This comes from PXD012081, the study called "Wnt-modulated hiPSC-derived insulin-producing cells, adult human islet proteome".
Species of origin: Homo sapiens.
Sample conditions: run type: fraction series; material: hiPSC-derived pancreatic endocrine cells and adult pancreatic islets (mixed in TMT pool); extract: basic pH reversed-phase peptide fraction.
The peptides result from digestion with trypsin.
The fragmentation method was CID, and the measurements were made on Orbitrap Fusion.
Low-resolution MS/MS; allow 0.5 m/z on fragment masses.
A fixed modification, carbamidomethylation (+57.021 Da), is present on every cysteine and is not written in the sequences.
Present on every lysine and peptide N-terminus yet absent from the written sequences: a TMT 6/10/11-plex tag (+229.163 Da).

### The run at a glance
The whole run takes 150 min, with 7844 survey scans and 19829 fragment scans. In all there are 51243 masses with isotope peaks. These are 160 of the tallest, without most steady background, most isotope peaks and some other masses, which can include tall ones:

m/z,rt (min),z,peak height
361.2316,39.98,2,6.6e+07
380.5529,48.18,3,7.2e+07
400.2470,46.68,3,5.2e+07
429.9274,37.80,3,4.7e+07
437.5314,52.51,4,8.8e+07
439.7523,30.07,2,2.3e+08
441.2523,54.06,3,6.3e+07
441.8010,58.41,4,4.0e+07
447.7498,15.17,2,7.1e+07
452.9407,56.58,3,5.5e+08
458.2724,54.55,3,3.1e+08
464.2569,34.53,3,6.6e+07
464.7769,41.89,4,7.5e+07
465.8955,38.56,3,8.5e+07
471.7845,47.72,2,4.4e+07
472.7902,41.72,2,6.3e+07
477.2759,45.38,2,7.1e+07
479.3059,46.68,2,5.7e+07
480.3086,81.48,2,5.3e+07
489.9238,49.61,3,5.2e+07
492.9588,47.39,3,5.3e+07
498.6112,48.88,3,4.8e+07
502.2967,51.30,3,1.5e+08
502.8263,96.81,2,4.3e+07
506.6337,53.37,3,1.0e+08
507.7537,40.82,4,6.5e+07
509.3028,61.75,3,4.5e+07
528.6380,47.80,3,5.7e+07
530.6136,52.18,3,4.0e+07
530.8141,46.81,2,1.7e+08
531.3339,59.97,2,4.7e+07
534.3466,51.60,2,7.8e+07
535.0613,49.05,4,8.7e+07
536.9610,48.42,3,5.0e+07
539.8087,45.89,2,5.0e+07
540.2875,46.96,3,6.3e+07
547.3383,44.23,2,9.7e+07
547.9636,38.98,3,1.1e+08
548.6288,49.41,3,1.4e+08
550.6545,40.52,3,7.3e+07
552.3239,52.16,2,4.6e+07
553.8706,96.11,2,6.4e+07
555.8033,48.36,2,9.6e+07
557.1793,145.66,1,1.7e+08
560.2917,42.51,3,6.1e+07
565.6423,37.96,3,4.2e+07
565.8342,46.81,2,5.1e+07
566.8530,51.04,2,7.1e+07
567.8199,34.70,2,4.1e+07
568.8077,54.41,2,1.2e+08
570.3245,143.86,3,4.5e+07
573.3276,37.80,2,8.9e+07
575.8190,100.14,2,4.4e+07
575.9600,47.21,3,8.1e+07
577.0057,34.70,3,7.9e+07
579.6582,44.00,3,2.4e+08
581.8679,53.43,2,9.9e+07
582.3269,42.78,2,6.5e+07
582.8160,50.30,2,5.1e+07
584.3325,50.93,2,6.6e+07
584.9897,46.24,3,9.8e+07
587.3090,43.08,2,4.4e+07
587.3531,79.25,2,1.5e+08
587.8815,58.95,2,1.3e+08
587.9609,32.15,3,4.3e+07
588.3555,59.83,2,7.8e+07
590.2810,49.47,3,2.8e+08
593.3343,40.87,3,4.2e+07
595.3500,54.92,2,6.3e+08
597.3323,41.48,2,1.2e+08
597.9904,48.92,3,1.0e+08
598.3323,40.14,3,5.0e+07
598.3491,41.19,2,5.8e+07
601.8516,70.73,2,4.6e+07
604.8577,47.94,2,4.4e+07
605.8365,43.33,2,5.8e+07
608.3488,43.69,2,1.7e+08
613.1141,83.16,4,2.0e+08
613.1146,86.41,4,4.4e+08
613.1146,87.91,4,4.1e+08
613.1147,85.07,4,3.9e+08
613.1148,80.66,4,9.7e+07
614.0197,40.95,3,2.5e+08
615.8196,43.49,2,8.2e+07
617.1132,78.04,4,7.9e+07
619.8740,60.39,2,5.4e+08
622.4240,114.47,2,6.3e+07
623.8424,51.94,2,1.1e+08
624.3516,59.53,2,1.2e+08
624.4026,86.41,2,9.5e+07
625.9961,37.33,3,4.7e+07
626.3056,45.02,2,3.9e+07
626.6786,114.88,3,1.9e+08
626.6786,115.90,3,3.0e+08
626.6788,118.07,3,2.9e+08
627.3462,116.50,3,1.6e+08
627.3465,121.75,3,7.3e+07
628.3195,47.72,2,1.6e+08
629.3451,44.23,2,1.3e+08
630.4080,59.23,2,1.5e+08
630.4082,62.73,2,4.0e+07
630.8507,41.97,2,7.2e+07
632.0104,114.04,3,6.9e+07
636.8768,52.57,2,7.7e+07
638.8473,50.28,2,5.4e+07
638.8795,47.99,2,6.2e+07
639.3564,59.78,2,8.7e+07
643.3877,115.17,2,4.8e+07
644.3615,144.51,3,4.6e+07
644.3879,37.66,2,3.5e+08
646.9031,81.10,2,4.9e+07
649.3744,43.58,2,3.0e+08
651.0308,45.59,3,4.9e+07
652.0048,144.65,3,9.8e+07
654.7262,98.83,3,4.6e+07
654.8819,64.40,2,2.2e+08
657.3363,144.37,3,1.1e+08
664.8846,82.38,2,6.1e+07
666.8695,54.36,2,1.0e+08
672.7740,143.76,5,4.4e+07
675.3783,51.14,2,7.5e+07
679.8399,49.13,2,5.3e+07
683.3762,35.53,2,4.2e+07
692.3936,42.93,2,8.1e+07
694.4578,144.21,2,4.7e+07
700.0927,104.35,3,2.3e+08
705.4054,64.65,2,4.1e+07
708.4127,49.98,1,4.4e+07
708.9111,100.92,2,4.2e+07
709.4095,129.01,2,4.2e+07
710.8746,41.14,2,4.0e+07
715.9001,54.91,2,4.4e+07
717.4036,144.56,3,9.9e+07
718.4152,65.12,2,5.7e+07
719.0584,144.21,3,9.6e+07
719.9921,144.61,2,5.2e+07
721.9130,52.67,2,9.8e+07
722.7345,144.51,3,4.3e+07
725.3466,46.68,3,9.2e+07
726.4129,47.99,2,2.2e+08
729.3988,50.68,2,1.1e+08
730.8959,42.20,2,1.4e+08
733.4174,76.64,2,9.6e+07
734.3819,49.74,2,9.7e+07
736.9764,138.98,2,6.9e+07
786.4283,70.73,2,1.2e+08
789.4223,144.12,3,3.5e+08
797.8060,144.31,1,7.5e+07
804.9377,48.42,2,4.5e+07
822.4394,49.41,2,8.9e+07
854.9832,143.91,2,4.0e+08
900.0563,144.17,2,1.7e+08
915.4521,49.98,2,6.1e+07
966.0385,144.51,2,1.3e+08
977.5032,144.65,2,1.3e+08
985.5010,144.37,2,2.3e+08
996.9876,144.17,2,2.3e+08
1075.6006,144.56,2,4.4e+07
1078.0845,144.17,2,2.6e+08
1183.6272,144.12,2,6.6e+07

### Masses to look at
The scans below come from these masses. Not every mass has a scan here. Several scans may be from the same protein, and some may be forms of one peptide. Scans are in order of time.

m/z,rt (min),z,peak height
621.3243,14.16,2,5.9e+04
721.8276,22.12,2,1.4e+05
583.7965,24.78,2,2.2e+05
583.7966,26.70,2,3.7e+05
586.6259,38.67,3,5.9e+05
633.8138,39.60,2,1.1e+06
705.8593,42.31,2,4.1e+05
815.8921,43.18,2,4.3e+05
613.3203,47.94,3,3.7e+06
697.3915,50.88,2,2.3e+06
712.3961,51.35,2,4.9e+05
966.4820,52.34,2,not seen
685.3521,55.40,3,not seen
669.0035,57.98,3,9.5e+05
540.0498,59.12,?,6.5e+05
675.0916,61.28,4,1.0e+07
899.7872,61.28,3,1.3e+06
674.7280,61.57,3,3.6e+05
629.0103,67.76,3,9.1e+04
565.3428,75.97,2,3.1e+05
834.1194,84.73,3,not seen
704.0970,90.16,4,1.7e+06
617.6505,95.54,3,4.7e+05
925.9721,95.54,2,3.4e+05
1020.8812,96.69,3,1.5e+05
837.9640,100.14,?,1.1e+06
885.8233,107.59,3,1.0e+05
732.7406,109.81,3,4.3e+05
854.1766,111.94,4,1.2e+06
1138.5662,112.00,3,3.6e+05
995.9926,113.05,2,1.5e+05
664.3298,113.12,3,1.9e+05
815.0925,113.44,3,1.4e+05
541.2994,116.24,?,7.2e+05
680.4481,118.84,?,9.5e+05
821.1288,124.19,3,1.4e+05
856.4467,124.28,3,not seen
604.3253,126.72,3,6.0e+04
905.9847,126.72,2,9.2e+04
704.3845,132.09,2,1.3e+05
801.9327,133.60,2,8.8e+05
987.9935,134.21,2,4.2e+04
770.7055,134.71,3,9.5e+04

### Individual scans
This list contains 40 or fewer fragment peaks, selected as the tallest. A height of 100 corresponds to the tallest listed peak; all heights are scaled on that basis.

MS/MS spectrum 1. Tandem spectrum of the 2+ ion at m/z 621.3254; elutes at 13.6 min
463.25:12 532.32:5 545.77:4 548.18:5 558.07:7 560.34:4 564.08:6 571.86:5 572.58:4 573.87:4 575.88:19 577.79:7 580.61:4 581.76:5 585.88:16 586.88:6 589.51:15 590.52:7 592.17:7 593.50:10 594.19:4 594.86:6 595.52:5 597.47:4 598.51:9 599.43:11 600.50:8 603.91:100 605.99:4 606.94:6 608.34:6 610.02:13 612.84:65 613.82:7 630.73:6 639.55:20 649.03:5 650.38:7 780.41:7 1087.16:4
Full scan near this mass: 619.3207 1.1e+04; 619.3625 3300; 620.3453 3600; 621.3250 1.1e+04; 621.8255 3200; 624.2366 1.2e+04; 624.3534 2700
Ions assigned: y2 +SK = 463.25 | y3 +E = 592.17 | b3 +M[Oxidation]SE = 593.50 | b4 +G = 650.38
Possible sequences: {"M[Oxidation]SEGESK": "90%"}

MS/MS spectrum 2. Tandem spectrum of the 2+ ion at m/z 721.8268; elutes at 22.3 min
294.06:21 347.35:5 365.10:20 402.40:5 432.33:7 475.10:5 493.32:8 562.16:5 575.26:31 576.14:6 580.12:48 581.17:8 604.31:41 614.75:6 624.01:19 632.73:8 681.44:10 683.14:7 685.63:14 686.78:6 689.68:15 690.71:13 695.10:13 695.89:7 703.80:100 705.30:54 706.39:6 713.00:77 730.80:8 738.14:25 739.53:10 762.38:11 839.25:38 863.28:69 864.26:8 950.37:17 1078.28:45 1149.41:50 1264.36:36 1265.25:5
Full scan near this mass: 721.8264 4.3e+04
Ions assigned: y2 +DC = 294.06 | y3 +A = 365.10 | y4 +Q = 493.32 | y5 +S = 580.12 | y6 +T = 681.44 | y7 +G = 738.14 | y8 +T = 839.25 | b3 +NM[Oxidation]I = 604.31 | b4 +T = 705.30 | b5 +G = 762.38 | b6 +T = 863.28 | b7 +S = 950.37 | b8 +Q = 1078.28 | b9 +A = 1149.41 | b10 +D = 1264.36 | y4-H2O = 475.10 | y5-H2O = 562.16 | prec-H2O²⁺ = 713.00 | y5 iso1 = 581.17 | b4 iso1 = 706.39 | b6 iso1 = 864.26 | b10 iso1 = 1265.25
Possible sequences: {"NM[Oxidation]ITGTSQADC": "99%"}

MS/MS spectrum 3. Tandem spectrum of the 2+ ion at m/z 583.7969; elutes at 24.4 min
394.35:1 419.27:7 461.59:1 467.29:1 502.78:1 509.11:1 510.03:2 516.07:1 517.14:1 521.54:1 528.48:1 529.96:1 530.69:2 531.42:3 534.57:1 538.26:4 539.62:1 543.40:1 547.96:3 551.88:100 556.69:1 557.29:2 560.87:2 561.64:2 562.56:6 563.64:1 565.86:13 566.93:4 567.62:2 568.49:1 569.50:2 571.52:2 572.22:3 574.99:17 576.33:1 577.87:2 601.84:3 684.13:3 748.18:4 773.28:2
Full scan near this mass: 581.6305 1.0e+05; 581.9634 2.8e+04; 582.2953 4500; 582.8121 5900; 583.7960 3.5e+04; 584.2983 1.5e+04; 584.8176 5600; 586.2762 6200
Ions assigned: y3 +LMR = 419.27 | b4 = 748.18 | prec-H2O²⁺ = 574.99
Possible sequences: {"M[Oxidation]QQDLMR": "90%"}

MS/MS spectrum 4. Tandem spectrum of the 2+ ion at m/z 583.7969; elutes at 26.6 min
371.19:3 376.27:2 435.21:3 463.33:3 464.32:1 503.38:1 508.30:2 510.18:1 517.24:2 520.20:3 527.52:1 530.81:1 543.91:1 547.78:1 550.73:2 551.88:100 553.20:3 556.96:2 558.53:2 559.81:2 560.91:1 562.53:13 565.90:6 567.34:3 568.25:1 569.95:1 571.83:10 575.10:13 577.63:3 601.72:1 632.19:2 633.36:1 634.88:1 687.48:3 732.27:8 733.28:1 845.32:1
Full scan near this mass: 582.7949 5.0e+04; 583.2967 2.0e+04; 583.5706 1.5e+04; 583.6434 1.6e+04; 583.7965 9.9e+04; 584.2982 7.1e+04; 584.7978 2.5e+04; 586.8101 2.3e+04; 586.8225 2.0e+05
Ions assigned: y3 +LM[Oxidation]R = 435.21 | b4 = 732.27 | prec-H2O²⁺ = 575.10 | b4 iso1 = 733.28
Possible sequences: {"MQQDLM[Oxidation]R": "90%"}

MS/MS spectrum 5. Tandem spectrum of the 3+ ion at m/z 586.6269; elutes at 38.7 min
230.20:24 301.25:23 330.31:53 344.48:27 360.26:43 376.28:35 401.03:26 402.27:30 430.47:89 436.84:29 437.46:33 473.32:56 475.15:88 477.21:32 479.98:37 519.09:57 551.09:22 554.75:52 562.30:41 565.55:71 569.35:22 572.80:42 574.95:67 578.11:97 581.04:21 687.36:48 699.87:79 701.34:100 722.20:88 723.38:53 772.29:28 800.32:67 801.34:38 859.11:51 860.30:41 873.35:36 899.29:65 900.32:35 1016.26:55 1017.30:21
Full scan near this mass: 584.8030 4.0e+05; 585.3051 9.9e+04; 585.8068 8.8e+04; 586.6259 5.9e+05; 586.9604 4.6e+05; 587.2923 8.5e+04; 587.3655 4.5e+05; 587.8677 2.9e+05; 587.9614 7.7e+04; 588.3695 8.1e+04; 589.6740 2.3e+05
Ions assigned: y4 = 360.26 | y5 +D = 475.15 | y6 +S = 562.30 | y7 +C = 722.20 | y8 +H = 859.11 | y8²⁺ = 430.47 | y9²⁺ +V = 479.98 | b2 +SC = 477.21 | b4 +PI = 687.36 | b5 +I = 800.32 | b6 +V = 899.29 | b7²⁺ +H = 519.09 | b10²⁺ +CSD = 699.87 | a5 = 772.29 | y7 iso1 = 723.38 | b5 iso1 = 801.34 | b6 iso1 = 900.32
Possible sequences: {"SCPIIVHCSDGAGR": "99%"}

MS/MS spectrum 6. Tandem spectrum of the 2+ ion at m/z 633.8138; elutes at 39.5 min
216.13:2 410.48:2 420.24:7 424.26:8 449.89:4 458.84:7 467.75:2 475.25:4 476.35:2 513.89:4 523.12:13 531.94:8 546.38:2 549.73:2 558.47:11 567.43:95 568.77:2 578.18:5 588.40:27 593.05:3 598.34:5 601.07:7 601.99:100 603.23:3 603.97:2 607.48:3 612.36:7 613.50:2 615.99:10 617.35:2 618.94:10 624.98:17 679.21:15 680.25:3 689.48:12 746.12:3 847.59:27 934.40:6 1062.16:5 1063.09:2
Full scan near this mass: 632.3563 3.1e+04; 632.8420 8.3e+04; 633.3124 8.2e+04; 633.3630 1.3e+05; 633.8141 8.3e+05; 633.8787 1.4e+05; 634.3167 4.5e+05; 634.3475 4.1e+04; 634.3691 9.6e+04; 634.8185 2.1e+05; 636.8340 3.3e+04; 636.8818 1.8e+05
Ions assigned: y4 = 420.24 | y6 +GT = 578.18 | y7 +T = 679.21 | b2 +NM = 475.25 | b3 +I = 588.40 | b4 +T = 689.48 | b6 +GT = 847.59 | b7 +S = 934.40 | prec-H2O²⁺ = 624.98 | y7 iso1 = 680.25
Possible sequences: {"NMITGTSQAD": "99%"}

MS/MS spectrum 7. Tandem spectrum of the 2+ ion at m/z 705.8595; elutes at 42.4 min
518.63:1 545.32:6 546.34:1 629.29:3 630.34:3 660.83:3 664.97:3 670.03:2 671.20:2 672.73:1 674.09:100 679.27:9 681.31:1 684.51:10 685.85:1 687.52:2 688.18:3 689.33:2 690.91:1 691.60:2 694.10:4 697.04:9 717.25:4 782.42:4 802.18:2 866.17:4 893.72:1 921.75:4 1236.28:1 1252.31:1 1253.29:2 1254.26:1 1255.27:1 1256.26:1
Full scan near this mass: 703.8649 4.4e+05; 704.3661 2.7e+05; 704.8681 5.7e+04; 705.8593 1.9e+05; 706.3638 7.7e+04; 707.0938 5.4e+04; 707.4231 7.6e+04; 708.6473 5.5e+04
Ions assigned: y6 = 694.10 | y8 +GD = 866.17 | b3 +LSD = 545.32 | b5 +GD = 717.25 | b3 iso1 = 546.34
Possible sequences: {"LSDGDM[Oxidation]TSALR": "90%"}

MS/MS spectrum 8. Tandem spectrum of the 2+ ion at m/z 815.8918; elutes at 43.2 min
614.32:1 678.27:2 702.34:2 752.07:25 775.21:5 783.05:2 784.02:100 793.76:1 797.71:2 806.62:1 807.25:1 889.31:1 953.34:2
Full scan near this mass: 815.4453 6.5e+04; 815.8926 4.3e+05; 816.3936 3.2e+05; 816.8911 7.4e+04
Ions assigned: -
Possible sequences: {"EGM[Oxidation]DM[Oxidation]NYIIQR": "60%", "none of these": "40%"}

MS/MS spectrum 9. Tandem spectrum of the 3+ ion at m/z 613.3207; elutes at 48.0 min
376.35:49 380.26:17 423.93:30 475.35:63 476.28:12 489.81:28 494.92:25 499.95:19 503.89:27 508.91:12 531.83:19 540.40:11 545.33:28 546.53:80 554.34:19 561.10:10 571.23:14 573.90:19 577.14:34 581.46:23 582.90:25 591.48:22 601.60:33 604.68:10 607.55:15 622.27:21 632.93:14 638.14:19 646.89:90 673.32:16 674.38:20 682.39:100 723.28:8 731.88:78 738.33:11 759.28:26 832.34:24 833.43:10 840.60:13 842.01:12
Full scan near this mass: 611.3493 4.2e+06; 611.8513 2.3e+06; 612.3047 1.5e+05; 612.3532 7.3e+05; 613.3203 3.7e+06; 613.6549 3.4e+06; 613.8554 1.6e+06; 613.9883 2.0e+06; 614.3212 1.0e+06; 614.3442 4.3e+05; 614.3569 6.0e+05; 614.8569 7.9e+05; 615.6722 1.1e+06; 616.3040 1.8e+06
Ions assigned: y1 +K = 376.35 | y2 +V = 475.35 | y3 +A = 546.53 | y4 +Q = 674.38 | y6 +TG = 832.34 | y8²⁺ +SC = 540.40 | b3 +NMF = 622.27 | b4 +H = 759.28 | b4²⁺ = 380.26 | b5²⁺ +S = 423.93 | b6²⁺ +C = 503.89 | b7²⁺ +T = 554.34 | b8²⁺ +G = 582.90 | b9²⁺ +Q = 646.89 | b11²⁺ +AV = 731.88 | y10²⁺ or b10²⁺ = 682.39 | prec-H2O³⁺ = 607.55 | y2 iso1 = 476.28 | y6 iso1 = 833.43
Possible sequences: {"NMFHSCTGQAVK": "99%"}

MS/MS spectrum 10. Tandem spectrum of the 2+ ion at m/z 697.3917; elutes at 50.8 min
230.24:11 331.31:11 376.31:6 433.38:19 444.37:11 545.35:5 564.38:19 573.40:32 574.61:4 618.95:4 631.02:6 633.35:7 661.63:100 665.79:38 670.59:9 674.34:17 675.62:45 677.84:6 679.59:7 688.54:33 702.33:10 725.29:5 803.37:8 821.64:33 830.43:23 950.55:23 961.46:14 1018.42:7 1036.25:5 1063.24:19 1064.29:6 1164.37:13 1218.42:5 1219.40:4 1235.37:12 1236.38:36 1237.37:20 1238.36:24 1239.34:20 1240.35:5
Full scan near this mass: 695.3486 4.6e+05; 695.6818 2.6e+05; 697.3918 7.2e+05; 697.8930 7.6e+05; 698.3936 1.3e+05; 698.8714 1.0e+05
Ions assigned: y1 +K = 376.31 | y2 +G = 433.38 | y3 +M = 564.38 | y5 +EQ = 821.64 | y6 +E = 950.55 | b1 +T = 331.31 | b2 +L = 444.37 | b3 +E = 573.40 | b4 +E = 702.33 | b5 +Q = 830.43 | b6 +M = 961.46 | b7 +G = 1018.42 | y5-H2O = 803.37 | a3 = 545.35 | a4 or y4-H2O = 674.34 | prec-H2O²⁺ = 688.54
Possible sequences: {"TLEEQMGK": "99%"}

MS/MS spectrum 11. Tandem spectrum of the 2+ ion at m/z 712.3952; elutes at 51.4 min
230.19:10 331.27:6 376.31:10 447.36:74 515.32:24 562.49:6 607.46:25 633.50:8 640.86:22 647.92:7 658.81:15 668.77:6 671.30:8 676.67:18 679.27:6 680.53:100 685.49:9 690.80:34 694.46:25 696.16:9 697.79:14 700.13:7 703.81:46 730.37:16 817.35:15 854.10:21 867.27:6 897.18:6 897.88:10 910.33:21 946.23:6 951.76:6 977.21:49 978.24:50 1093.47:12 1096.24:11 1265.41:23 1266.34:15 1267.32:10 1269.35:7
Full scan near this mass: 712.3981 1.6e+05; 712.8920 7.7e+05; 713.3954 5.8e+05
Ions assigned: y1 +K = 376.31 | y2 +A = 447.36 | y3 +D = 562.49 | y4 +A = 633.50 | y5 +P = 730.37 | y6 +S = 817.35 | y8 +FE = 1093.47 | b1 +T = 331.27 | b3 +FE = 607.46 | b4 +S = 694.46 | b7 +PAD = 977.21 | prec-H2O²⁺ = 703.81
Possible sequences: {"TFESPADAK": "99%"}

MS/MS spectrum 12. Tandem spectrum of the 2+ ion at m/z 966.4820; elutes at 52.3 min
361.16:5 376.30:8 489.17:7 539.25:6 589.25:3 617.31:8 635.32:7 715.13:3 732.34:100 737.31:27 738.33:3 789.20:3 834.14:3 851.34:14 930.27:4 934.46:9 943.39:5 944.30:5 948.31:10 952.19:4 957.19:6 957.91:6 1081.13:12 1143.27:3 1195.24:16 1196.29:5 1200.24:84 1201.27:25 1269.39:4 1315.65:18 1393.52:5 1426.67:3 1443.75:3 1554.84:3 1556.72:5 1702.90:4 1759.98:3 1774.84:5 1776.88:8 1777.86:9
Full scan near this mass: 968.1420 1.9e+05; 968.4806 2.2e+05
Ions assigned: y1 +K = 376.30 | y2 +Y = 539.25 | y4 +PT = 737.31 | y5 +N = 851.34 | y8 +GYE = 1200.24 | y9 +N[Deamidated] = 1315.65 | y10 +Q = 1443.75 | b1 +M = 361.16 | b2 +Q = 489.17 | b3 +Q = 617.31 | b4 +N[Deamidated] = 732.34 | b5 +G = 789.20 | b6 +Y = 952.19 | b7 +E = 1081.13 | b8 +N = 1195.24 | b10 +PT = 1393.52 | b11 +Y = 1556.72 | y10-NH3 = 1426.67 | b4-NH3 = 715.13 | b6-H2O = 934.46 | a3 = 589.25 | y4 iso1 = 738.33 | b8 iso1 = 1196.29 | y8 iso1 = 1201.27
Possible sequences: {"MQQN[Deamidated]GYENPTYK": "99%"}

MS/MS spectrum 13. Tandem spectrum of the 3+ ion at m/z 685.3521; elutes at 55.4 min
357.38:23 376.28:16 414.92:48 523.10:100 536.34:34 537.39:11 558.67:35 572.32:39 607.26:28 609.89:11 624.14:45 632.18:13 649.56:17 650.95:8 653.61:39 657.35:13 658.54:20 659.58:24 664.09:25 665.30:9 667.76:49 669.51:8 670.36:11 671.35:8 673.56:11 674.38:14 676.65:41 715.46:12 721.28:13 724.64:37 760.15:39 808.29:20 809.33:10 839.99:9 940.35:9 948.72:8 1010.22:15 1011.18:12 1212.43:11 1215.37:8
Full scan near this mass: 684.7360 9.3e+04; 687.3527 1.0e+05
Ions assigned: y1 +K = 376.28 | y2 +C = 536.34 | y3 +A = 607.26 | y4 +N = 721.28 | y5 +S = 808.29 | y7 +AM = 1010.22 | b4²⁺ = 357.38 | b5²⁺ +D = 414.92 | b7²⁺ +TD = 523.10 | b8²⁺ +A = 558.67 | b9²⁺ +M = 624.14 | b10²⁺ +S = 667.76 | b11²⁺ +N = 724.64 | b12²⁺ +A = 760.15 | b13²⁺ +C = 839.99 | b10-H2O²⁺ = 658.54 | b11-H2O²⁺ = 715.46 | y2 iso1 = 537.39 | y5 iso1 = 809.33 | y7 iso1 = 1011.18
Possible sequences: {"RLVDDTDAMSNACK": "99%"}

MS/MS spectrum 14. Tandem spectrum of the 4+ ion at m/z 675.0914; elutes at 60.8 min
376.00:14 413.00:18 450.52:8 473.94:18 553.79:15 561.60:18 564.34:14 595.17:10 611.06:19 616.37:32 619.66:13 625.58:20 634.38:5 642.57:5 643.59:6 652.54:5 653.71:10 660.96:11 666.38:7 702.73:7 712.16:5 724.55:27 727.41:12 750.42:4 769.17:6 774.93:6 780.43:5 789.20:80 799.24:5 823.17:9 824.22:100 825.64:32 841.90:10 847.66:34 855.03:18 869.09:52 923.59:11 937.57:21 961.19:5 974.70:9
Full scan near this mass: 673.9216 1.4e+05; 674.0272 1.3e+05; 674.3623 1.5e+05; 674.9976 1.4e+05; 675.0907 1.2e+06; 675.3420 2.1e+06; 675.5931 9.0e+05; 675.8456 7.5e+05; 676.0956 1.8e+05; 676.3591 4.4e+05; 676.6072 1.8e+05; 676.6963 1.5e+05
Ions assigned: y4 = 564.34 | y5 +Y = 727.41 | y6 +P = 824.22 | y6²⁺ = 413.00 | y8²⁺ +CH = 561.60 | y15²⁺ = 974.70 | y16³⁺ +K = 769.17 | b2 +YK = 750.42 | b2²⁺ = 376.00 | b3 +P = 847.66 | b4²⁺ +V = 473.94 | b5²⁺ +C = 553.79 | b6²⁺ +N = 611.06 | b8²⁺ +QV = 724.55 | b9²⁺ +E = 789.20 | b10²⁺ +C = 869.09 | b11²⁺ +H = 937.57 | b16³⁺ = 841.90 | b11³⁺ or y9²⁺ = 625.58
Possible sequences: {"YKPVCNQVECHPYFNQR": "99%"}

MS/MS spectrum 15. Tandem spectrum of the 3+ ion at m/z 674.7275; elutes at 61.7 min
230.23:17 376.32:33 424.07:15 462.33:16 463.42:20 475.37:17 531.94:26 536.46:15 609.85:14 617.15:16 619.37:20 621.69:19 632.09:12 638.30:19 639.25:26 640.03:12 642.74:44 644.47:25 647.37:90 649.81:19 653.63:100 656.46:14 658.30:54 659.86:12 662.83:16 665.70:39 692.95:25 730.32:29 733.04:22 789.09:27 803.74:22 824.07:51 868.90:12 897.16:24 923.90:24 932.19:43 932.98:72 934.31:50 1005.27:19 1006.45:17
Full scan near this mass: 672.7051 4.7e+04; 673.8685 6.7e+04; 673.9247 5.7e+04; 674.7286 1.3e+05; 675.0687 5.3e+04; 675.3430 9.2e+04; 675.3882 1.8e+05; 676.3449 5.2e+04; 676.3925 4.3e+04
Ions assigned: y1 +K = 376.32 | y5²⁺ = 531.94 | y7²⁺ +TE = 647.37 | y9²⁺ +GN[Deamidated] = 733.04 | b5 = 730.32 | b11²⁺ = 824.07
Possible sequences: {"SQIGN[Deamidated]TESELKK": "80%", "SQ[Deamidated]IGNTESELKK": "10%"}
Too few site-determining ions to place the modification firmly.

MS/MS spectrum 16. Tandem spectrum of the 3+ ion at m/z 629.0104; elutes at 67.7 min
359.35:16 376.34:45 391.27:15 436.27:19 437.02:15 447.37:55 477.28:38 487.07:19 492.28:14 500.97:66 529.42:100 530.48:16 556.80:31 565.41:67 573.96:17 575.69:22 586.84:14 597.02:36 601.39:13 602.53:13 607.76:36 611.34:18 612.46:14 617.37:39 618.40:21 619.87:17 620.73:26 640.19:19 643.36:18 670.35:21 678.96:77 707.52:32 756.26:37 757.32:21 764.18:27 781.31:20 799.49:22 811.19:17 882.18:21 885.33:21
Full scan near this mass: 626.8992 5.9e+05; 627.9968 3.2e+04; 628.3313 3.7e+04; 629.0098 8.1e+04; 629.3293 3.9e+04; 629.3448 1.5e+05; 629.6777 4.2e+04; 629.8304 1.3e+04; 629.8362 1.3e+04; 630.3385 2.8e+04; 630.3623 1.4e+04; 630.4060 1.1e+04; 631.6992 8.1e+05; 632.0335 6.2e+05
Ions assigned: y5 = 529.42 | y7 +QV = 756.26 | y8 +E = 885.33 | b3 +HLY = 643.36 | b5²⁺ +NN = 436.27 | b6²⁺ +E = 500.97 | b7²⁺ +E = 565.41 | b9²⁺ +QV = 678.96 | b10²⁺ +G = 707.52 | b11²⁺ +L = 764.18 | b12²⁺ +A = 799.49 | y6-NH3 = 611.34 | y5 iso1 = 530.48
Possible sequences: {"HLYNNEEQVGLAIR": "99%"}

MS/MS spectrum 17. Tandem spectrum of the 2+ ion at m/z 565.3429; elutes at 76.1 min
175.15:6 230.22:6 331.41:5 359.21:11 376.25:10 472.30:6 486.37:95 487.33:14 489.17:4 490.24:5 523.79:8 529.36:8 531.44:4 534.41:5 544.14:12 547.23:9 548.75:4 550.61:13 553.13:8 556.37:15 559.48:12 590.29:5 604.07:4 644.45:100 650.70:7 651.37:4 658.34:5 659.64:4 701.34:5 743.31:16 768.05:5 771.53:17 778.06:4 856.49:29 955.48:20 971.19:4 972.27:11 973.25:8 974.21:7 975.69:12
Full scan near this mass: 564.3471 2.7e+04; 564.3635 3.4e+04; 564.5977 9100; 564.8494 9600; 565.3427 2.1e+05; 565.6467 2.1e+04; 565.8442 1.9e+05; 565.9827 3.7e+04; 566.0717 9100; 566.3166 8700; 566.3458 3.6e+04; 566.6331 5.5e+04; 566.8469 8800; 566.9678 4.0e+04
Ions assigned: y1 +R = 175.15 | y4 +VLV = 486.37 | y6 +GD = 658.34 | y7 +L = 771.53 | b1 +E = 359.21 | b2 +L = 472.30 | b3 +G = 529.36 | b4 +D = 644.45 | b5 +V = 743.31 | b6 +L = 856.49 | b7 +V = 955.48 | prec-H2O²⁺ = 556.37 | y4 iso1 = 487.33
Possible sequences: {"ELGDVLVR": "99%"}

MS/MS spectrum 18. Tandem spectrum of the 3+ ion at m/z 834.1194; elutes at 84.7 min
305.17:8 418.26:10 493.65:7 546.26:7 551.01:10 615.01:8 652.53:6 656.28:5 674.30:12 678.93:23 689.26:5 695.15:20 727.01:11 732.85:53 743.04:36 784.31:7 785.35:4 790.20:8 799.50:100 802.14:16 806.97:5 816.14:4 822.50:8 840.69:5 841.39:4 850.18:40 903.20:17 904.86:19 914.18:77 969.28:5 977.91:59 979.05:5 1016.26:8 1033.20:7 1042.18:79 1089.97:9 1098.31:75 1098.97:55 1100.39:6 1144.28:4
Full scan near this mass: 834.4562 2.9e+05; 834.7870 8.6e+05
Ions assigned: y3 +N[Deamidated]GN = 305.17 | y4 +L = 418.26 | y5 +Q = 546.26 | y6 +Q = 674.30 | y7 +Q = 802.14 | y8 +T = 903.20 | y9 +L = 1016.26 | y10 +Q = 1144.28 | b6 = 1100.39 | b6²⁺ = 551.01 | b7²⁺ +Q = 615.01 | b8²⁺ +Q = 678.93 | b9²⁺ +Q = 743.04 | b10²⁺ +L = 799.50 | b11²⁺ +T = 850.18 | b12²⁺ +Q = 914.18 | b13²⁺ +Q = 977.91 | b14²⁺ +Q = 1042.18 | b15²⁺ +L = 1098.31 | y6-H2O = 656.28 | y7-H2O = 784.31 | b12-H2O²⁺ = 904.86 | b14-H2O²⁺ = 1033.20 | b15-NH3²⁺ or b15-H2O²⁺ = 1089.97 | y7-H2O iso1 = 785.35
Possible sequences: {"GKVEIDQQQLTQQQLN[Deamidated]GN": "85%", "GKVEIDQQQLTQQQLNGN[Deamidated]": "15%"}
Too few site-determining ions to place the modification firmly.

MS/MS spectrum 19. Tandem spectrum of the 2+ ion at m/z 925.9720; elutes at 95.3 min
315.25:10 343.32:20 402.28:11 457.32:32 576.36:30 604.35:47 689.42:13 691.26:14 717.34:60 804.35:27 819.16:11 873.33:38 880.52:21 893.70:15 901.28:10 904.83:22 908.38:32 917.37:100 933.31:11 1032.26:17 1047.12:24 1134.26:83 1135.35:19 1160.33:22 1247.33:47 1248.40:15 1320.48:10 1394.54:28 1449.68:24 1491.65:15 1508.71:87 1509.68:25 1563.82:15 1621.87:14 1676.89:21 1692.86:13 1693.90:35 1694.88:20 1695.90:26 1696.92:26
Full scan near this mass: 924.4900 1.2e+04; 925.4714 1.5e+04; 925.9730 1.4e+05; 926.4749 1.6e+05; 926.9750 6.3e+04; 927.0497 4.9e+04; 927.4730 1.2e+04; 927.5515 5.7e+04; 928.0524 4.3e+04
Ions assigned: y3 +NIR = 402.28 | y5 +CE = 691.26 | y6 +Q = 819.16 | y7 +N = 933.31 | y8 +N = 1047.12 | y9 +S = 1134.26 | y10 +L = 1247.33 | y11 +F = 1394.54 | y12 +N = 1508.71 | b1 +I = 343.32 | b2 +N = 457.32 | b3 +F = 604.35 | b4 +L = 717.34 | b5 +S = 804.35 | b7 +NN = 1032.26 | b8 +Q = 1160.33 | b9 +C = 1320.48 | b10 +E = 1449.68 | b11 +N = 1563.82 | b12 +I = 1676.89 | y12-NH3 = 1491.65 | b6-NH3 = 901.28 | a1 = 315.25 | a3 = 576.36 | a4 = 689.42 | y9 iso1 = 1135.35 | y10 iso1 = 1248.40 | y12 iso1 = 1509.68
Possible sequences: {"INFLSNNQCENIR": "99%"}

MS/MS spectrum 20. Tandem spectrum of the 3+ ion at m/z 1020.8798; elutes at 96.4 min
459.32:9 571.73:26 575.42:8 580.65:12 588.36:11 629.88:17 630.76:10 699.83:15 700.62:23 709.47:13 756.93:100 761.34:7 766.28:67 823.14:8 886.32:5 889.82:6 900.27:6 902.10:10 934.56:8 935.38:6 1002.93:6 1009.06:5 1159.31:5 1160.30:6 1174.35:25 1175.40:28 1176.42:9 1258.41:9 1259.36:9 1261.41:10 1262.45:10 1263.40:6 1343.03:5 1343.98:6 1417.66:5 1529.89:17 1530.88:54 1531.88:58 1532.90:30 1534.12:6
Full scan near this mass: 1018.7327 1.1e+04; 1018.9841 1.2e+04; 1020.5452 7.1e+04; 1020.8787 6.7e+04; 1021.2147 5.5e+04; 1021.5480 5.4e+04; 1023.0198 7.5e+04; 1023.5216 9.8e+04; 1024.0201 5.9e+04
Ions assigned: y3 +QAK = 575.42 | y5 +SV = 761.34 | y9 = 1175.40 | y9²⁺ = 588.36 | y13 = 1531.88 | y13²⁺ = 766.28 | y14²⁺ +L = 823.14 | y16²⁺ +GT = 902.10 | b2 +TQ = 459.32 | b7 = 886.32 | b10 +DSA = 1159.31 | b11 +V = 1258.41 | b11²⁺ = 629.88 | b14 +GTL = 1529.89 | b17²⁺ +PAT = 900.27 | b26²⁺ = 1343.03 | y12-NH3 = 1417.66 | b13-H2O²⁺ = 699.83 | b18-H2O²⁺ = 934.56 | y9 iso1 = 1176.42 | b11 iso1 = 1259.36 | y13 iso1 = 1532.90
Possible sequences: {"TQPSSGVDSAVGTLPATSPQ[Deamidated]STSVQAK": "50%", "TQPSSGVDSAVGTLPATSPQSTSVQAK via the M+1 peak": "35%", "none of these": "15%"}
The 1 Da shift has two readings: isotope or deamidation.

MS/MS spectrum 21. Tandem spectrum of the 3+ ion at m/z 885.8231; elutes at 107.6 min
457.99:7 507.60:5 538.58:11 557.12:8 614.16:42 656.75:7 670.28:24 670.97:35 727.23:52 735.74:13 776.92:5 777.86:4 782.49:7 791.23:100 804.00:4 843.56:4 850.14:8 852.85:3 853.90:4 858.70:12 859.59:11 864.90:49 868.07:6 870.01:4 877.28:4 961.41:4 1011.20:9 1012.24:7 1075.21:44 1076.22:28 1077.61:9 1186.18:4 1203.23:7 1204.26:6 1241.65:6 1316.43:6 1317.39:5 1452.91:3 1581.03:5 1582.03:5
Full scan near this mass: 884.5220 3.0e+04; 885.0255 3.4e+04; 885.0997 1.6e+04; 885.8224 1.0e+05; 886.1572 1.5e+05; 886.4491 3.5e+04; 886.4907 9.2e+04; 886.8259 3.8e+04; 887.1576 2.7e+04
Ions assigned: y7 = 850.14 | y9 +PQ = 1075.21 | y9²⁺ = 538.58 | y10 +Q = 1203.23 | y11 +L = 1316.43 | b6²⁺ = 557.12 | b7²⁺ +N = 614.16 | b9 +IL = 1452.91 | b9²⁺ = 727.23 | b10²⁺ +Q = 791.23 | b2-H2O or b8²⁺ = 670.28 | y9 iso1 = 1076.22 | y10 iso1 = 1204.26 | y11 iso1 = 1317.39
Possible sequences: {"TKPEVVNILQPQTTM[Oxidation]NPDR": "80%", "TKPEVVNILQPQTTMNP[Oxidation]DR": "15%"}
Too few site-determining ions to place the modification firmly.

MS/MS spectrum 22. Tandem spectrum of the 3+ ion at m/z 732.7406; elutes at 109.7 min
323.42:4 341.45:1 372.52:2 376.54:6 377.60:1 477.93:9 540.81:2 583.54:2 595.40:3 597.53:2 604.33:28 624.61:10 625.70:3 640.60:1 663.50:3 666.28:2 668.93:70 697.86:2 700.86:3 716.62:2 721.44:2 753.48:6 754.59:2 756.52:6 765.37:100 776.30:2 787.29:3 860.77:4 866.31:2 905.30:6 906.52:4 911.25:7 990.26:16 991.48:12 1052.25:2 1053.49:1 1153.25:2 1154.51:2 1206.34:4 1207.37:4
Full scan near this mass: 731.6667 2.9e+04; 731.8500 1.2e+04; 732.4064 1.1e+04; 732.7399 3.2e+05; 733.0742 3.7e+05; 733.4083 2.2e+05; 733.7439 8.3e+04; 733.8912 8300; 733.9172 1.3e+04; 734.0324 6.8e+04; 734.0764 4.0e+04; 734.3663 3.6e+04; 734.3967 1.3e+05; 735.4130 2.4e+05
Ions assigned: y3 +FTK = 624.61 | y4 +E = 753.48 | y8²⁺ = 604.33 | b9 = 990.26 | b15²⁺ = 860.77 | b16²⁺ +T = 911.25 | b7 or y11²⁺ = 765.37 | y3 iso1 = 625.70 | y4 iso1 = 754.59
Possible sequences: {"AAPAGAPPQPQDLEFTK": "99%"}

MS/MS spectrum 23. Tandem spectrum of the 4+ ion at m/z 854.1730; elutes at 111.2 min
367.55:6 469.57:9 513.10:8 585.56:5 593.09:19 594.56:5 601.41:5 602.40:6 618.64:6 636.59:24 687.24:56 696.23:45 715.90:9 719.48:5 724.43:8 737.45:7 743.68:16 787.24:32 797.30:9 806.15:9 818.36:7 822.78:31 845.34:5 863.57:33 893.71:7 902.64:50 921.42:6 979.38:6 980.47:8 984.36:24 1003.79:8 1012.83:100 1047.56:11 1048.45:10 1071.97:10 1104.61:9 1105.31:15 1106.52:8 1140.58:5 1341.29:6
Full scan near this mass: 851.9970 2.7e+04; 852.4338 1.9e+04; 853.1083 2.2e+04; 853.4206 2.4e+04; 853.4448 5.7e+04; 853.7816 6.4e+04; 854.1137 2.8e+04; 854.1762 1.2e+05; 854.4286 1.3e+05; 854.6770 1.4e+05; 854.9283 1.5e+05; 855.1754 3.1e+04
Ions assigned: y2²⁺ +KK = 367.55 | y4²⁺ +GF = 469.57 | y5²⁺ +S = 513.10 | y6²⁺ +C = 593.09 | y7²⁺ +S = 636.59 | y8²⁺ +T = 687.24 | y9²⁺ +L = 743.68 | y10²⁺ +S = 787.24 | y11²⁺ +A = 822.78 | y12²⁺ +C = 902.64 | y13²⁺ +Y = 984.36 | y14²⁺ +G = 1012.83 | y16²⁺ +NA = 1105.31 | y17²⁺ +A = 1140.58 | b4 = 719.48 | b8 = 1047.56 | b13²⁺ = 724.43 | b14²⁺ +Y = 806.15 | b16²⁺ +CA = 921.42 | b19²⁺ +SLT = 1071.97 | b24²⁺ = 1341.29 | y14-H2O²⁺ = 1003.79 | b14-H2O²⁺ or b14-NH3²⁺ = 797.30 | b6 or y3-NH3 = 863.57
Possible sequences: {"SWDTGSPSSANAGYCASLTSCSGFKK": "99%"}

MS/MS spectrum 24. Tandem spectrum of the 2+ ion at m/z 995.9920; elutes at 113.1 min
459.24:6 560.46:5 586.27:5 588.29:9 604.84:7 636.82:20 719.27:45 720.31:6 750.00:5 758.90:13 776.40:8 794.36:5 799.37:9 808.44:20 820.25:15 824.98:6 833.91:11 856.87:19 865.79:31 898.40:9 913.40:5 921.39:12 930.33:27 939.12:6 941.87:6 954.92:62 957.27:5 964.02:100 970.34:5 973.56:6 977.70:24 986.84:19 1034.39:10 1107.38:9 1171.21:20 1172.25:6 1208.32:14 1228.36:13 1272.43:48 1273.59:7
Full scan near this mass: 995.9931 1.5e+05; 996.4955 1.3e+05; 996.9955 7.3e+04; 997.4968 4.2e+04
Ions assigned: y6 = 719.27 | y7 +T = 820.25 | y8 +H = 957.27 | b9 = 1034.39 | b10 +H = 1171.21 | b10²⁺ = 586.27 | b11 +T = 1272.43 | b11²⁺ = 636.82 | b13²⁺ +PF = 758.90 | b14²⁺ +V = 808.44 | b15²⁺ +D = 865.79 | b16²⁺ +E = 930.33 | b4-H2O = 588.29 | prec-H2O²⁺ = 986.84 | y6 iso1 = 720.31 | b10 iso1 = 1172.25 | b11 iso1 = 1273.59
Possible sequences: {"SM[Oxidation]AASGNLGHTPFVDEL": "99%"}

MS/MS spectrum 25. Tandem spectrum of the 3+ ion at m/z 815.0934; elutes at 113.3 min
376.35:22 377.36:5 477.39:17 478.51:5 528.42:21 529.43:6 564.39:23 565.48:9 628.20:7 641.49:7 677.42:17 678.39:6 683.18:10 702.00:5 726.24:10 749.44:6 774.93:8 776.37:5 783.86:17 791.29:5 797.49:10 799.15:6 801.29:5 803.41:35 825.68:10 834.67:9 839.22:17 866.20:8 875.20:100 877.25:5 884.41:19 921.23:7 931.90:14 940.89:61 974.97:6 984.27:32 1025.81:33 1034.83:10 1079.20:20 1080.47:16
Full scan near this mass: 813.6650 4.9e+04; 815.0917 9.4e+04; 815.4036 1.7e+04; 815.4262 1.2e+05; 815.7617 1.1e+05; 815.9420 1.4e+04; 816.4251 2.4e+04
Ions assigned: y1 +K = 376.35 | y2 +T = 477.39 | y3 +S = 564.39 | y4 +L = 677.42 | y11²⁺ = 683.18 | y15²⁺ = 877.25 | b14²⁺ = 783.86 | b15²⁺ +T = 834.67 | b16²⁺ +V = 884.41 | b17²⁺ +L = 940.89 | b18²⁺ +S = 984.27 | b19²⁺ +T = 1034.83 | b14-H2O²⁺ = 774.93 | b16-H2O²⁺ = 875.20 | b18-H2O²⁺ = 974.97 | b19-H2O²⁺ = 1025.81 | y1 iso1 = 377.36 | y2 iso1 = 478.51 | y3 iso1 = 565.48 | y4 iso1 = 678.39
Possible sequences: {"SADSTTEGTPADGFTVLSTK": "90%"}

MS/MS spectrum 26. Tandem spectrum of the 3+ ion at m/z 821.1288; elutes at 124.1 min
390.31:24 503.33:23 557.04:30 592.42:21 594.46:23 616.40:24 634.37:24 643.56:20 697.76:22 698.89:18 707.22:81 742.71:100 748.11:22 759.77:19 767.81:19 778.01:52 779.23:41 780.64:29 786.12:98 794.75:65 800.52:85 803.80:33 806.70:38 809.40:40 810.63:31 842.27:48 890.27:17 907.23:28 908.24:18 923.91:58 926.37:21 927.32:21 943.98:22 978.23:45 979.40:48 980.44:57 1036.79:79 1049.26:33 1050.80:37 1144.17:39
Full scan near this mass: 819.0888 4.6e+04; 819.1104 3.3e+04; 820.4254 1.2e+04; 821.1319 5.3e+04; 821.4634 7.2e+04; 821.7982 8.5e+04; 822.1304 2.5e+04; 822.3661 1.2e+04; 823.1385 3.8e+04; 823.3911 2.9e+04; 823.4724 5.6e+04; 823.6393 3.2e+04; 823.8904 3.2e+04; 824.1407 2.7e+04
Ions assigned: y4 = 503.33 | y5 +L = 616.40 | y7 +QY = 907.23 | y8 +A = 978.23 | y9 +A = 1049.26 | y14²⁺ = 759.77 | b5 = 800.52 | b9²⁺ = 557.04 | b10²⁺ +A = 592.42 | b12²⁺ +TQ = 707.22 | b13²⁺ +A = 742.71 | b14²⁺ +A = 778.01 | b15²⁺ +Q = 842.27 | b16²⁺ +Y = 923.91 | b18²⁺ +LI = 1036.79 | b20²⁺ +SQ = 1144.17 | y7-NH3 = 890.27 | b7-H2O = 926.37 | b7-NH3 = 927.32 | b12-H2O²⁺ = 697.76 | y6²⁺ or y3 = 390.31 | b11-NH3²⁺ or b11-H2O²⁺ = 634.37 | y7 iso1 = 908.24
Possible sequences: {"RVTITGSPAATQAAQYLISQR": "99%"}

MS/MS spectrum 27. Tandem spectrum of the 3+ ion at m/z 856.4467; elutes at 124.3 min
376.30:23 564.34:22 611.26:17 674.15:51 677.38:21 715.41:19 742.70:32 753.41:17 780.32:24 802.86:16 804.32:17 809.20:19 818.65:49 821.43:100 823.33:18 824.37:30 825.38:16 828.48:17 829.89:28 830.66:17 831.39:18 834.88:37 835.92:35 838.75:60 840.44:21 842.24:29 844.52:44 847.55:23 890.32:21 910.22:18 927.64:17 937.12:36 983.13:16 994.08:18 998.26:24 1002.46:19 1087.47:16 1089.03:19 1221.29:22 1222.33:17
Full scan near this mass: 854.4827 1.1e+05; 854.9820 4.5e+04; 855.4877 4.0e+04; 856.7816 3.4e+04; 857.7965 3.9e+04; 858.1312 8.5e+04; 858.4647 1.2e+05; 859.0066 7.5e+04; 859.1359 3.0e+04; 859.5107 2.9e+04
Ions assigned: y1 +K = 376.30 | y3 +ST = 564.34 | y4 +L = 677.38 | y11²⁺ = 674.15 | y13²⁺ +GT = 753.41 | b11²⁺ = 611.26 | b19²⁺ = 1002.46 | b18-H2O²⁺ = 937.12 | b21-H2O²⁺ = 1087.47
Possible sequences: {"AASADSTTEGTPAD[Dehydrated]GFTVLSTK": "25%", "AASADSTTEGTPADGFT[Dehydrated]VLSTK": "15%", "none of these": "60%"}
Too few site-determining ions to place the modification firmly.

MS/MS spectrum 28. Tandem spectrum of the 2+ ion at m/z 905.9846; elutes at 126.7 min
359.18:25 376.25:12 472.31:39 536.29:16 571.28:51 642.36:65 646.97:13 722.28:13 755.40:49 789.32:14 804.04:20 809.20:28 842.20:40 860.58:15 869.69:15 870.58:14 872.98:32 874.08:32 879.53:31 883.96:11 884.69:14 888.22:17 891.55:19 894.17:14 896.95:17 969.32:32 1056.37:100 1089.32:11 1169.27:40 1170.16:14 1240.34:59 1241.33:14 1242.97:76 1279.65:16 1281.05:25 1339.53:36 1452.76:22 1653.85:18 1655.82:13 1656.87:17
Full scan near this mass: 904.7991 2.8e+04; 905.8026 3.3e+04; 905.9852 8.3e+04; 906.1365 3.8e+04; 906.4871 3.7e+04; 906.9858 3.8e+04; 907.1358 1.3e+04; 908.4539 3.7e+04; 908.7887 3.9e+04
Ions assigned: y1 +K = 376.25 | y2 +C = 536.29 | y3 +W = 722.28 | y4 +S = 809.20 | y5 +C = 969.32 | y6 +S = 1056.37 | y7 +I = 1169.27 | y8 +A = 1240.34 | y9 +V = 1339.53 | y10 +I = 1452.76 | b1 +E = 359.18 | b2 +I = 472.31 | b3 +V = 571.28 | b4 +A = 642.36 | b5 +I = 755.40 | b6 +S = 842.20 | b8 +CS = 1089.32 | prec-H2O²⁺ = 896.95 | y7 iso1 = 1170.16 | y8 iso1 = 1241.33
Possible sequences: {"EIVAISCSWCK": "99%"}

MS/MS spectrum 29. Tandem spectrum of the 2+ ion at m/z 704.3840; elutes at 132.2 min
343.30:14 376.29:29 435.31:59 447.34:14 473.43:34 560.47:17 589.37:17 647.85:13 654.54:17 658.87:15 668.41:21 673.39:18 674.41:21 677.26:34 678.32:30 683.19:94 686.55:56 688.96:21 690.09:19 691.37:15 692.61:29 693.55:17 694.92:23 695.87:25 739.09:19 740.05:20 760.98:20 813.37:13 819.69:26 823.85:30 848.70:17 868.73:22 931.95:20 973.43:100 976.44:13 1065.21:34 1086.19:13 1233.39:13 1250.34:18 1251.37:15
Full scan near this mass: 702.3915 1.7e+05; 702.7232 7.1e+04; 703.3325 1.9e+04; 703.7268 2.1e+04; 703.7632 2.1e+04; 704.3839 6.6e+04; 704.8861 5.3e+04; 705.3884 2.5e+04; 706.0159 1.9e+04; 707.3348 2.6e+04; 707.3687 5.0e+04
Ions assigned: y3 +IFR = 435.31 | y9 = 1065.21 | b1 +I = 343.30 | b3 +GC = 560.47 | b4 +L = 673.39 | b7 +NAD = 973.43
Possible sequences: {"IGCLNADIFR": "98%"}

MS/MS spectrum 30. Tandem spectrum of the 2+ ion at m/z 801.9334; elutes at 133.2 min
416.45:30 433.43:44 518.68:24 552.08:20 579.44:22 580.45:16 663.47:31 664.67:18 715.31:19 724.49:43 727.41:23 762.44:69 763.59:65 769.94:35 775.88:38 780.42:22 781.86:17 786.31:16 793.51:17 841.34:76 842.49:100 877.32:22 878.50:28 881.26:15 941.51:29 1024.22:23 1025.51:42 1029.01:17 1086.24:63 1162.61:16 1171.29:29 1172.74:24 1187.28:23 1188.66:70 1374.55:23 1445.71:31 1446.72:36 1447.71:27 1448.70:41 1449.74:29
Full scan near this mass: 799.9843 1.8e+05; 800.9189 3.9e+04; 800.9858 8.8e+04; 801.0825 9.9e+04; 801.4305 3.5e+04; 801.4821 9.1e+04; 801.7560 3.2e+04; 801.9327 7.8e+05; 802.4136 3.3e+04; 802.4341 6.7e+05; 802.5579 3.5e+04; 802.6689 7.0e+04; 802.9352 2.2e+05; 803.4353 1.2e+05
Ions assigned: y2 +GK = 433.43 | y4 +TE = 663.47 | y5 +V = 762.44 | y6 +D = 877.32 | b2 +WY = 579.44 | b4 +FD = 841.34 | b1 or y2-NH3 = 416.45
Possible sequences: {"WYFDVTEGK": "99%"}

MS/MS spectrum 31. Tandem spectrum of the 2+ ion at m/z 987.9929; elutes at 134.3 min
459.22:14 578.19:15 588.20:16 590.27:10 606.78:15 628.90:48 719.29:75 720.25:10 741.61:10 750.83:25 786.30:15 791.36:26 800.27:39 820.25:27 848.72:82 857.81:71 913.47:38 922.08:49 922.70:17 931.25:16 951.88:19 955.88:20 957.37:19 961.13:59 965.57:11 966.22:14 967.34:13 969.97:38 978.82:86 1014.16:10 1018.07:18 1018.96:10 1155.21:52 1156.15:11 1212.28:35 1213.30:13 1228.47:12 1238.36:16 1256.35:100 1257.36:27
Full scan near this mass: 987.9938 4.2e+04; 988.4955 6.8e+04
Compared with scan 24, the neutral mass is about 16.00 Da lighter. The peaks in common include scan 24's y6, y7 and y8. Moved by the same mass, divided by the ion's charge: scan 24's b10 to 1155.21, b10²⁺ to 578.19, b11 to 1256.35, b11²⁺ to 628.90, b13²⁺ to 750.83.
Ions assigned: y6 = 719.29 | y7 +T = 820.25 | y8 +H = 957.37 | y9 +G = 1014.16 | b4 = 590.27 | b8 = 961.13 | b10 +GH = 1155.21 | b10²⁺ = 578.19 | b11 +T = 1256.35 | b11²⁺ = 628.90 | b13²⁺ +PF = 750.83 | b14²⁺ +V = 800.27 | b15²⁺ +D = 857.81 | b11-H2O = 1238.36 | a11 = 1228.47 | prec-H2O²⁺ = 978.82 | y6 iso1 = 720.25 | b10 iso1 = 1156.15 | b11 iso1 = 1257.36
Possible sequences: {"SMAASGNLGHTPFVDEL": "99%"}

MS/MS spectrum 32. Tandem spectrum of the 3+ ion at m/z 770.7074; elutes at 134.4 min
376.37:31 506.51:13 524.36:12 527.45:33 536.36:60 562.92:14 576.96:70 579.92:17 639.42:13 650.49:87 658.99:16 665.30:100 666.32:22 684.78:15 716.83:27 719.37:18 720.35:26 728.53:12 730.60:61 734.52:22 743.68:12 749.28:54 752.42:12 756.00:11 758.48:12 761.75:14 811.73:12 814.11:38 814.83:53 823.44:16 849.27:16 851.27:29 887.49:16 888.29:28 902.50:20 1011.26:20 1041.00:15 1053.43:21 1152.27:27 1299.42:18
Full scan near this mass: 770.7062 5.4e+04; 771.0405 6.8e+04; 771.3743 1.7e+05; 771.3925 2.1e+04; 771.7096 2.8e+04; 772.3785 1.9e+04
Ions assigned: y1 +K = 376.37 | y2 +C = 536.36 | y3 +E = 665.30 | y5 +SV = 851.27 | y6 +C = 1011.26 | y7²⁺ +F = 579.92 | b2 +FM[Oxidation] = 524.36 | b4 +PV = 720.35 | b5 +E = 849.27 | b7 +GM[Oxidation] = 1053.43 | b7²⁺ = 527.45 | b8²⁺ +V = 576.96 | b9 +F = 1299.42 | b9²⁺ = 650.49 | b10²⁺ +C = 730.60 | b12²⁺ +SV = 823.44 | b13²⁺ or b6-H2O = 888.29 | y3 iso1 = 666.32
Possible sequences: {"FM[Oxidation]PVEGM[Oxidation]VFCSVECK": "99%"}

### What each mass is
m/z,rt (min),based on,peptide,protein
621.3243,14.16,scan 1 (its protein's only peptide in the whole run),M[Oxidation]SEGESK,RNF222 (rests on one peptide)
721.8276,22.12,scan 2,NM[Oxidation]ITGTSQADC,EEF1A1 (or a close relative)
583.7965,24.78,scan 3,M[Oxidation]QQDLMR,COLEC12
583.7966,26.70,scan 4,MQQDLM[Oxidation]R,COLEC12
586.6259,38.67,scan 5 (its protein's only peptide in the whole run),SCPIIVHCSDGAGR,PTPRN2 (or a close relative) (rests on one peptide)
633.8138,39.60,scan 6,NMITGTSQAD,EEF1A1 (or a close relative)
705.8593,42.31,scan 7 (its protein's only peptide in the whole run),LSDGDM[Oxidation]TSALR,ATRIP (rests on one peptide)
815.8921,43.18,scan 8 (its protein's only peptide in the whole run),EGM[Oxidation]DM[Oxidation]NYIIQR (uncertain),"SAP30BP, if the peptide is right (rests on one peptide)"
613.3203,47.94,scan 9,NMFHSCTGQAVK,UTP20
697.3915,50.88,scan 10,TLEEQMGK,UTP20
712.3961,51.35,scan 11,TFESPADAK,RBMX (or a close relative)
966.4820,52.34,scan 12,MQQN[Deamidated]GYENPTYK,APP
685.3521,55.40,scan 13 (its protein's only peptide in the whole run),RLVDDTDAMSNACK,LEPROTL1 (rests on one peptide)
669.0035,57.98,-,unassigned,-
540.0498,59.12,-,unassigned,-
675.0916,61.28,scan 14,YKPVCNQVECHPYFNQR,AKR1C1 (or a close relative)
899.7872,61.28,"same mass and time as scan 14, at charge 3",YKPVCNQVECHPYFNQR,AKR1C1 (or a close relative)
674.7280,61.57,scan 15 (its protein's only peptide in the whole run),SQIGN[Deamidated]TESELKK (site uncertain),GDAP1 (rests on one peptide)
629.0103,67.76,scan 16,HLYNNEEQVGLAIR,AKR1C1 (or a close relative)
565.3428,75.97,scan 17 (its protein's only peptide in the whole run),ELGDVLVR,ROBO2 (rests on one peptide)
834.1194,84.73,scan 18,GKVEIDQQQLTQQQLN[Deamidated]GN (site uncertain),PHF6
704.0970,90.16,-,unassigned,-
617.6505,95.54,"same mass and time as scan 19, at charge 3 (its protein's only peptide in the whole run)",INFLSNNQCENIR,ORC3 (rests on one peptide)
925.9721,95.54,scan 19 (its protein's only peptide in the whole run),INFLSNNQCENIR,ORC3 (rests on one peptide)
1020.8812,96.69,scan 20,TQPSSGVDSAVGTLPATSPQ[Deamidated]STSVQAK (only a guess),"TCOF1, if the peptide is right"
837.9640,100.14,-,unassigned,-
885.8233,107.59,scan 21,TKPEVVNILQPQTTM[Oxidation]NPDR (site uncertain),NOVA2
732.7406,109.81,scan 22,AAPAGAPPQPQDLEFTK,UQCRC2
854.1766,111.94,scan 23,SWDTGSPSSANAGYCASLTSCSGFKK,REG1B
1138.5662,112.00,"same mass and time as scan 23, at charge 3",SWDTGSPSSANAGYCASLTSCSGFKK,REG1B
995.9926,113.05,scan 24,SM[Oxidation]AASGNLGHTPFVDEL,UQCRC2
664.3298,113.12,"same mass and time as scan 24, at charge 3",SM[Oxidation]AASGNLGHTPFVDEL,UQCRC2
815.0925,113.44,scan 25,SADSTTEGTPADGFTVLSTK,MACROH2A1
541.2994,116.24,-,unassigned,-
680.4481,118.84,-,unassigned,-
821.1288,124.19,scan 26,RVTITGSPAATQAAQYLISQR,NOVA2
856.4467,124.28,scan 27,AASADSTTEGTPAD[Dehydrated]GFTVLSTK (only a guess),"MACROH2A1, if the peptide is right"
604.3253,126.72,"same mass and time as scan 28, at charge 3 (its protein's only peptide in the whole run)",EIVAISCSWCK,DGKI (or a close relative) (rests on one peptide)
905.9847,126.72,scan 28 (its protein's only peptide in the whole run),EIVAISCSWCK,DGKI (or a close relative) (rests on one peptide)
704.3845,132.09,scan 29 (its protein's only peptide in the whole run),IGCLNADIFR,ADGRA3 (rests on one peptide)
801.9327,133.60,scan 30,WYFDVTEGK,APP
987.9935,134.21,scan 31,SMAASGNLGHTPFVDEL,UQCRC2
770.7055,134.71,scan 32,FM[Oxidation]PVEGM[Oxidation]VFCSVECK,TES

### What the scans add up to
- Scans 2 and 6: 2 peptides of Elongation factor 1-alpha 1 (EEF1A1, P68104). These scans cover residues 101-111 of its 462 residues. Each could also come from a close relative.
- Scans 9 and 10: 2 peptides of Small subunit processome component 20 homolog (UTP20, O75691). These scans cover residues 237-248 and 1690-1697 of its 2785 residues.
- Scans 12 and 30: 2 peptides of Amyloid-beta precursor protein (APP, P05067). These scans cover residues 307-315 and 752-763 of its 770 residues.
- Scans 14 and 16: 2 peptides of Aldo-keto reductase family 1 member C1 (AKR1C1, Q04828). These scans cover residues 53-66 and 184-200 of its 323 residues. Each could also come from a close relative.
- Scans 21 and 26: 2 peptides of RNA-binding protein Nova-2 (NOVA2, Q9UNW9). These scans cover residues 111-129 and 456-476 of its 492 residues.
- Scans 22, 24 and 31: 2 peptides of Cytochrome b-c1 complex subunit 2, mitochondrial (UQCRC2, P22695). These scans cover residues 26-42 and 437-453 of its 453 residues.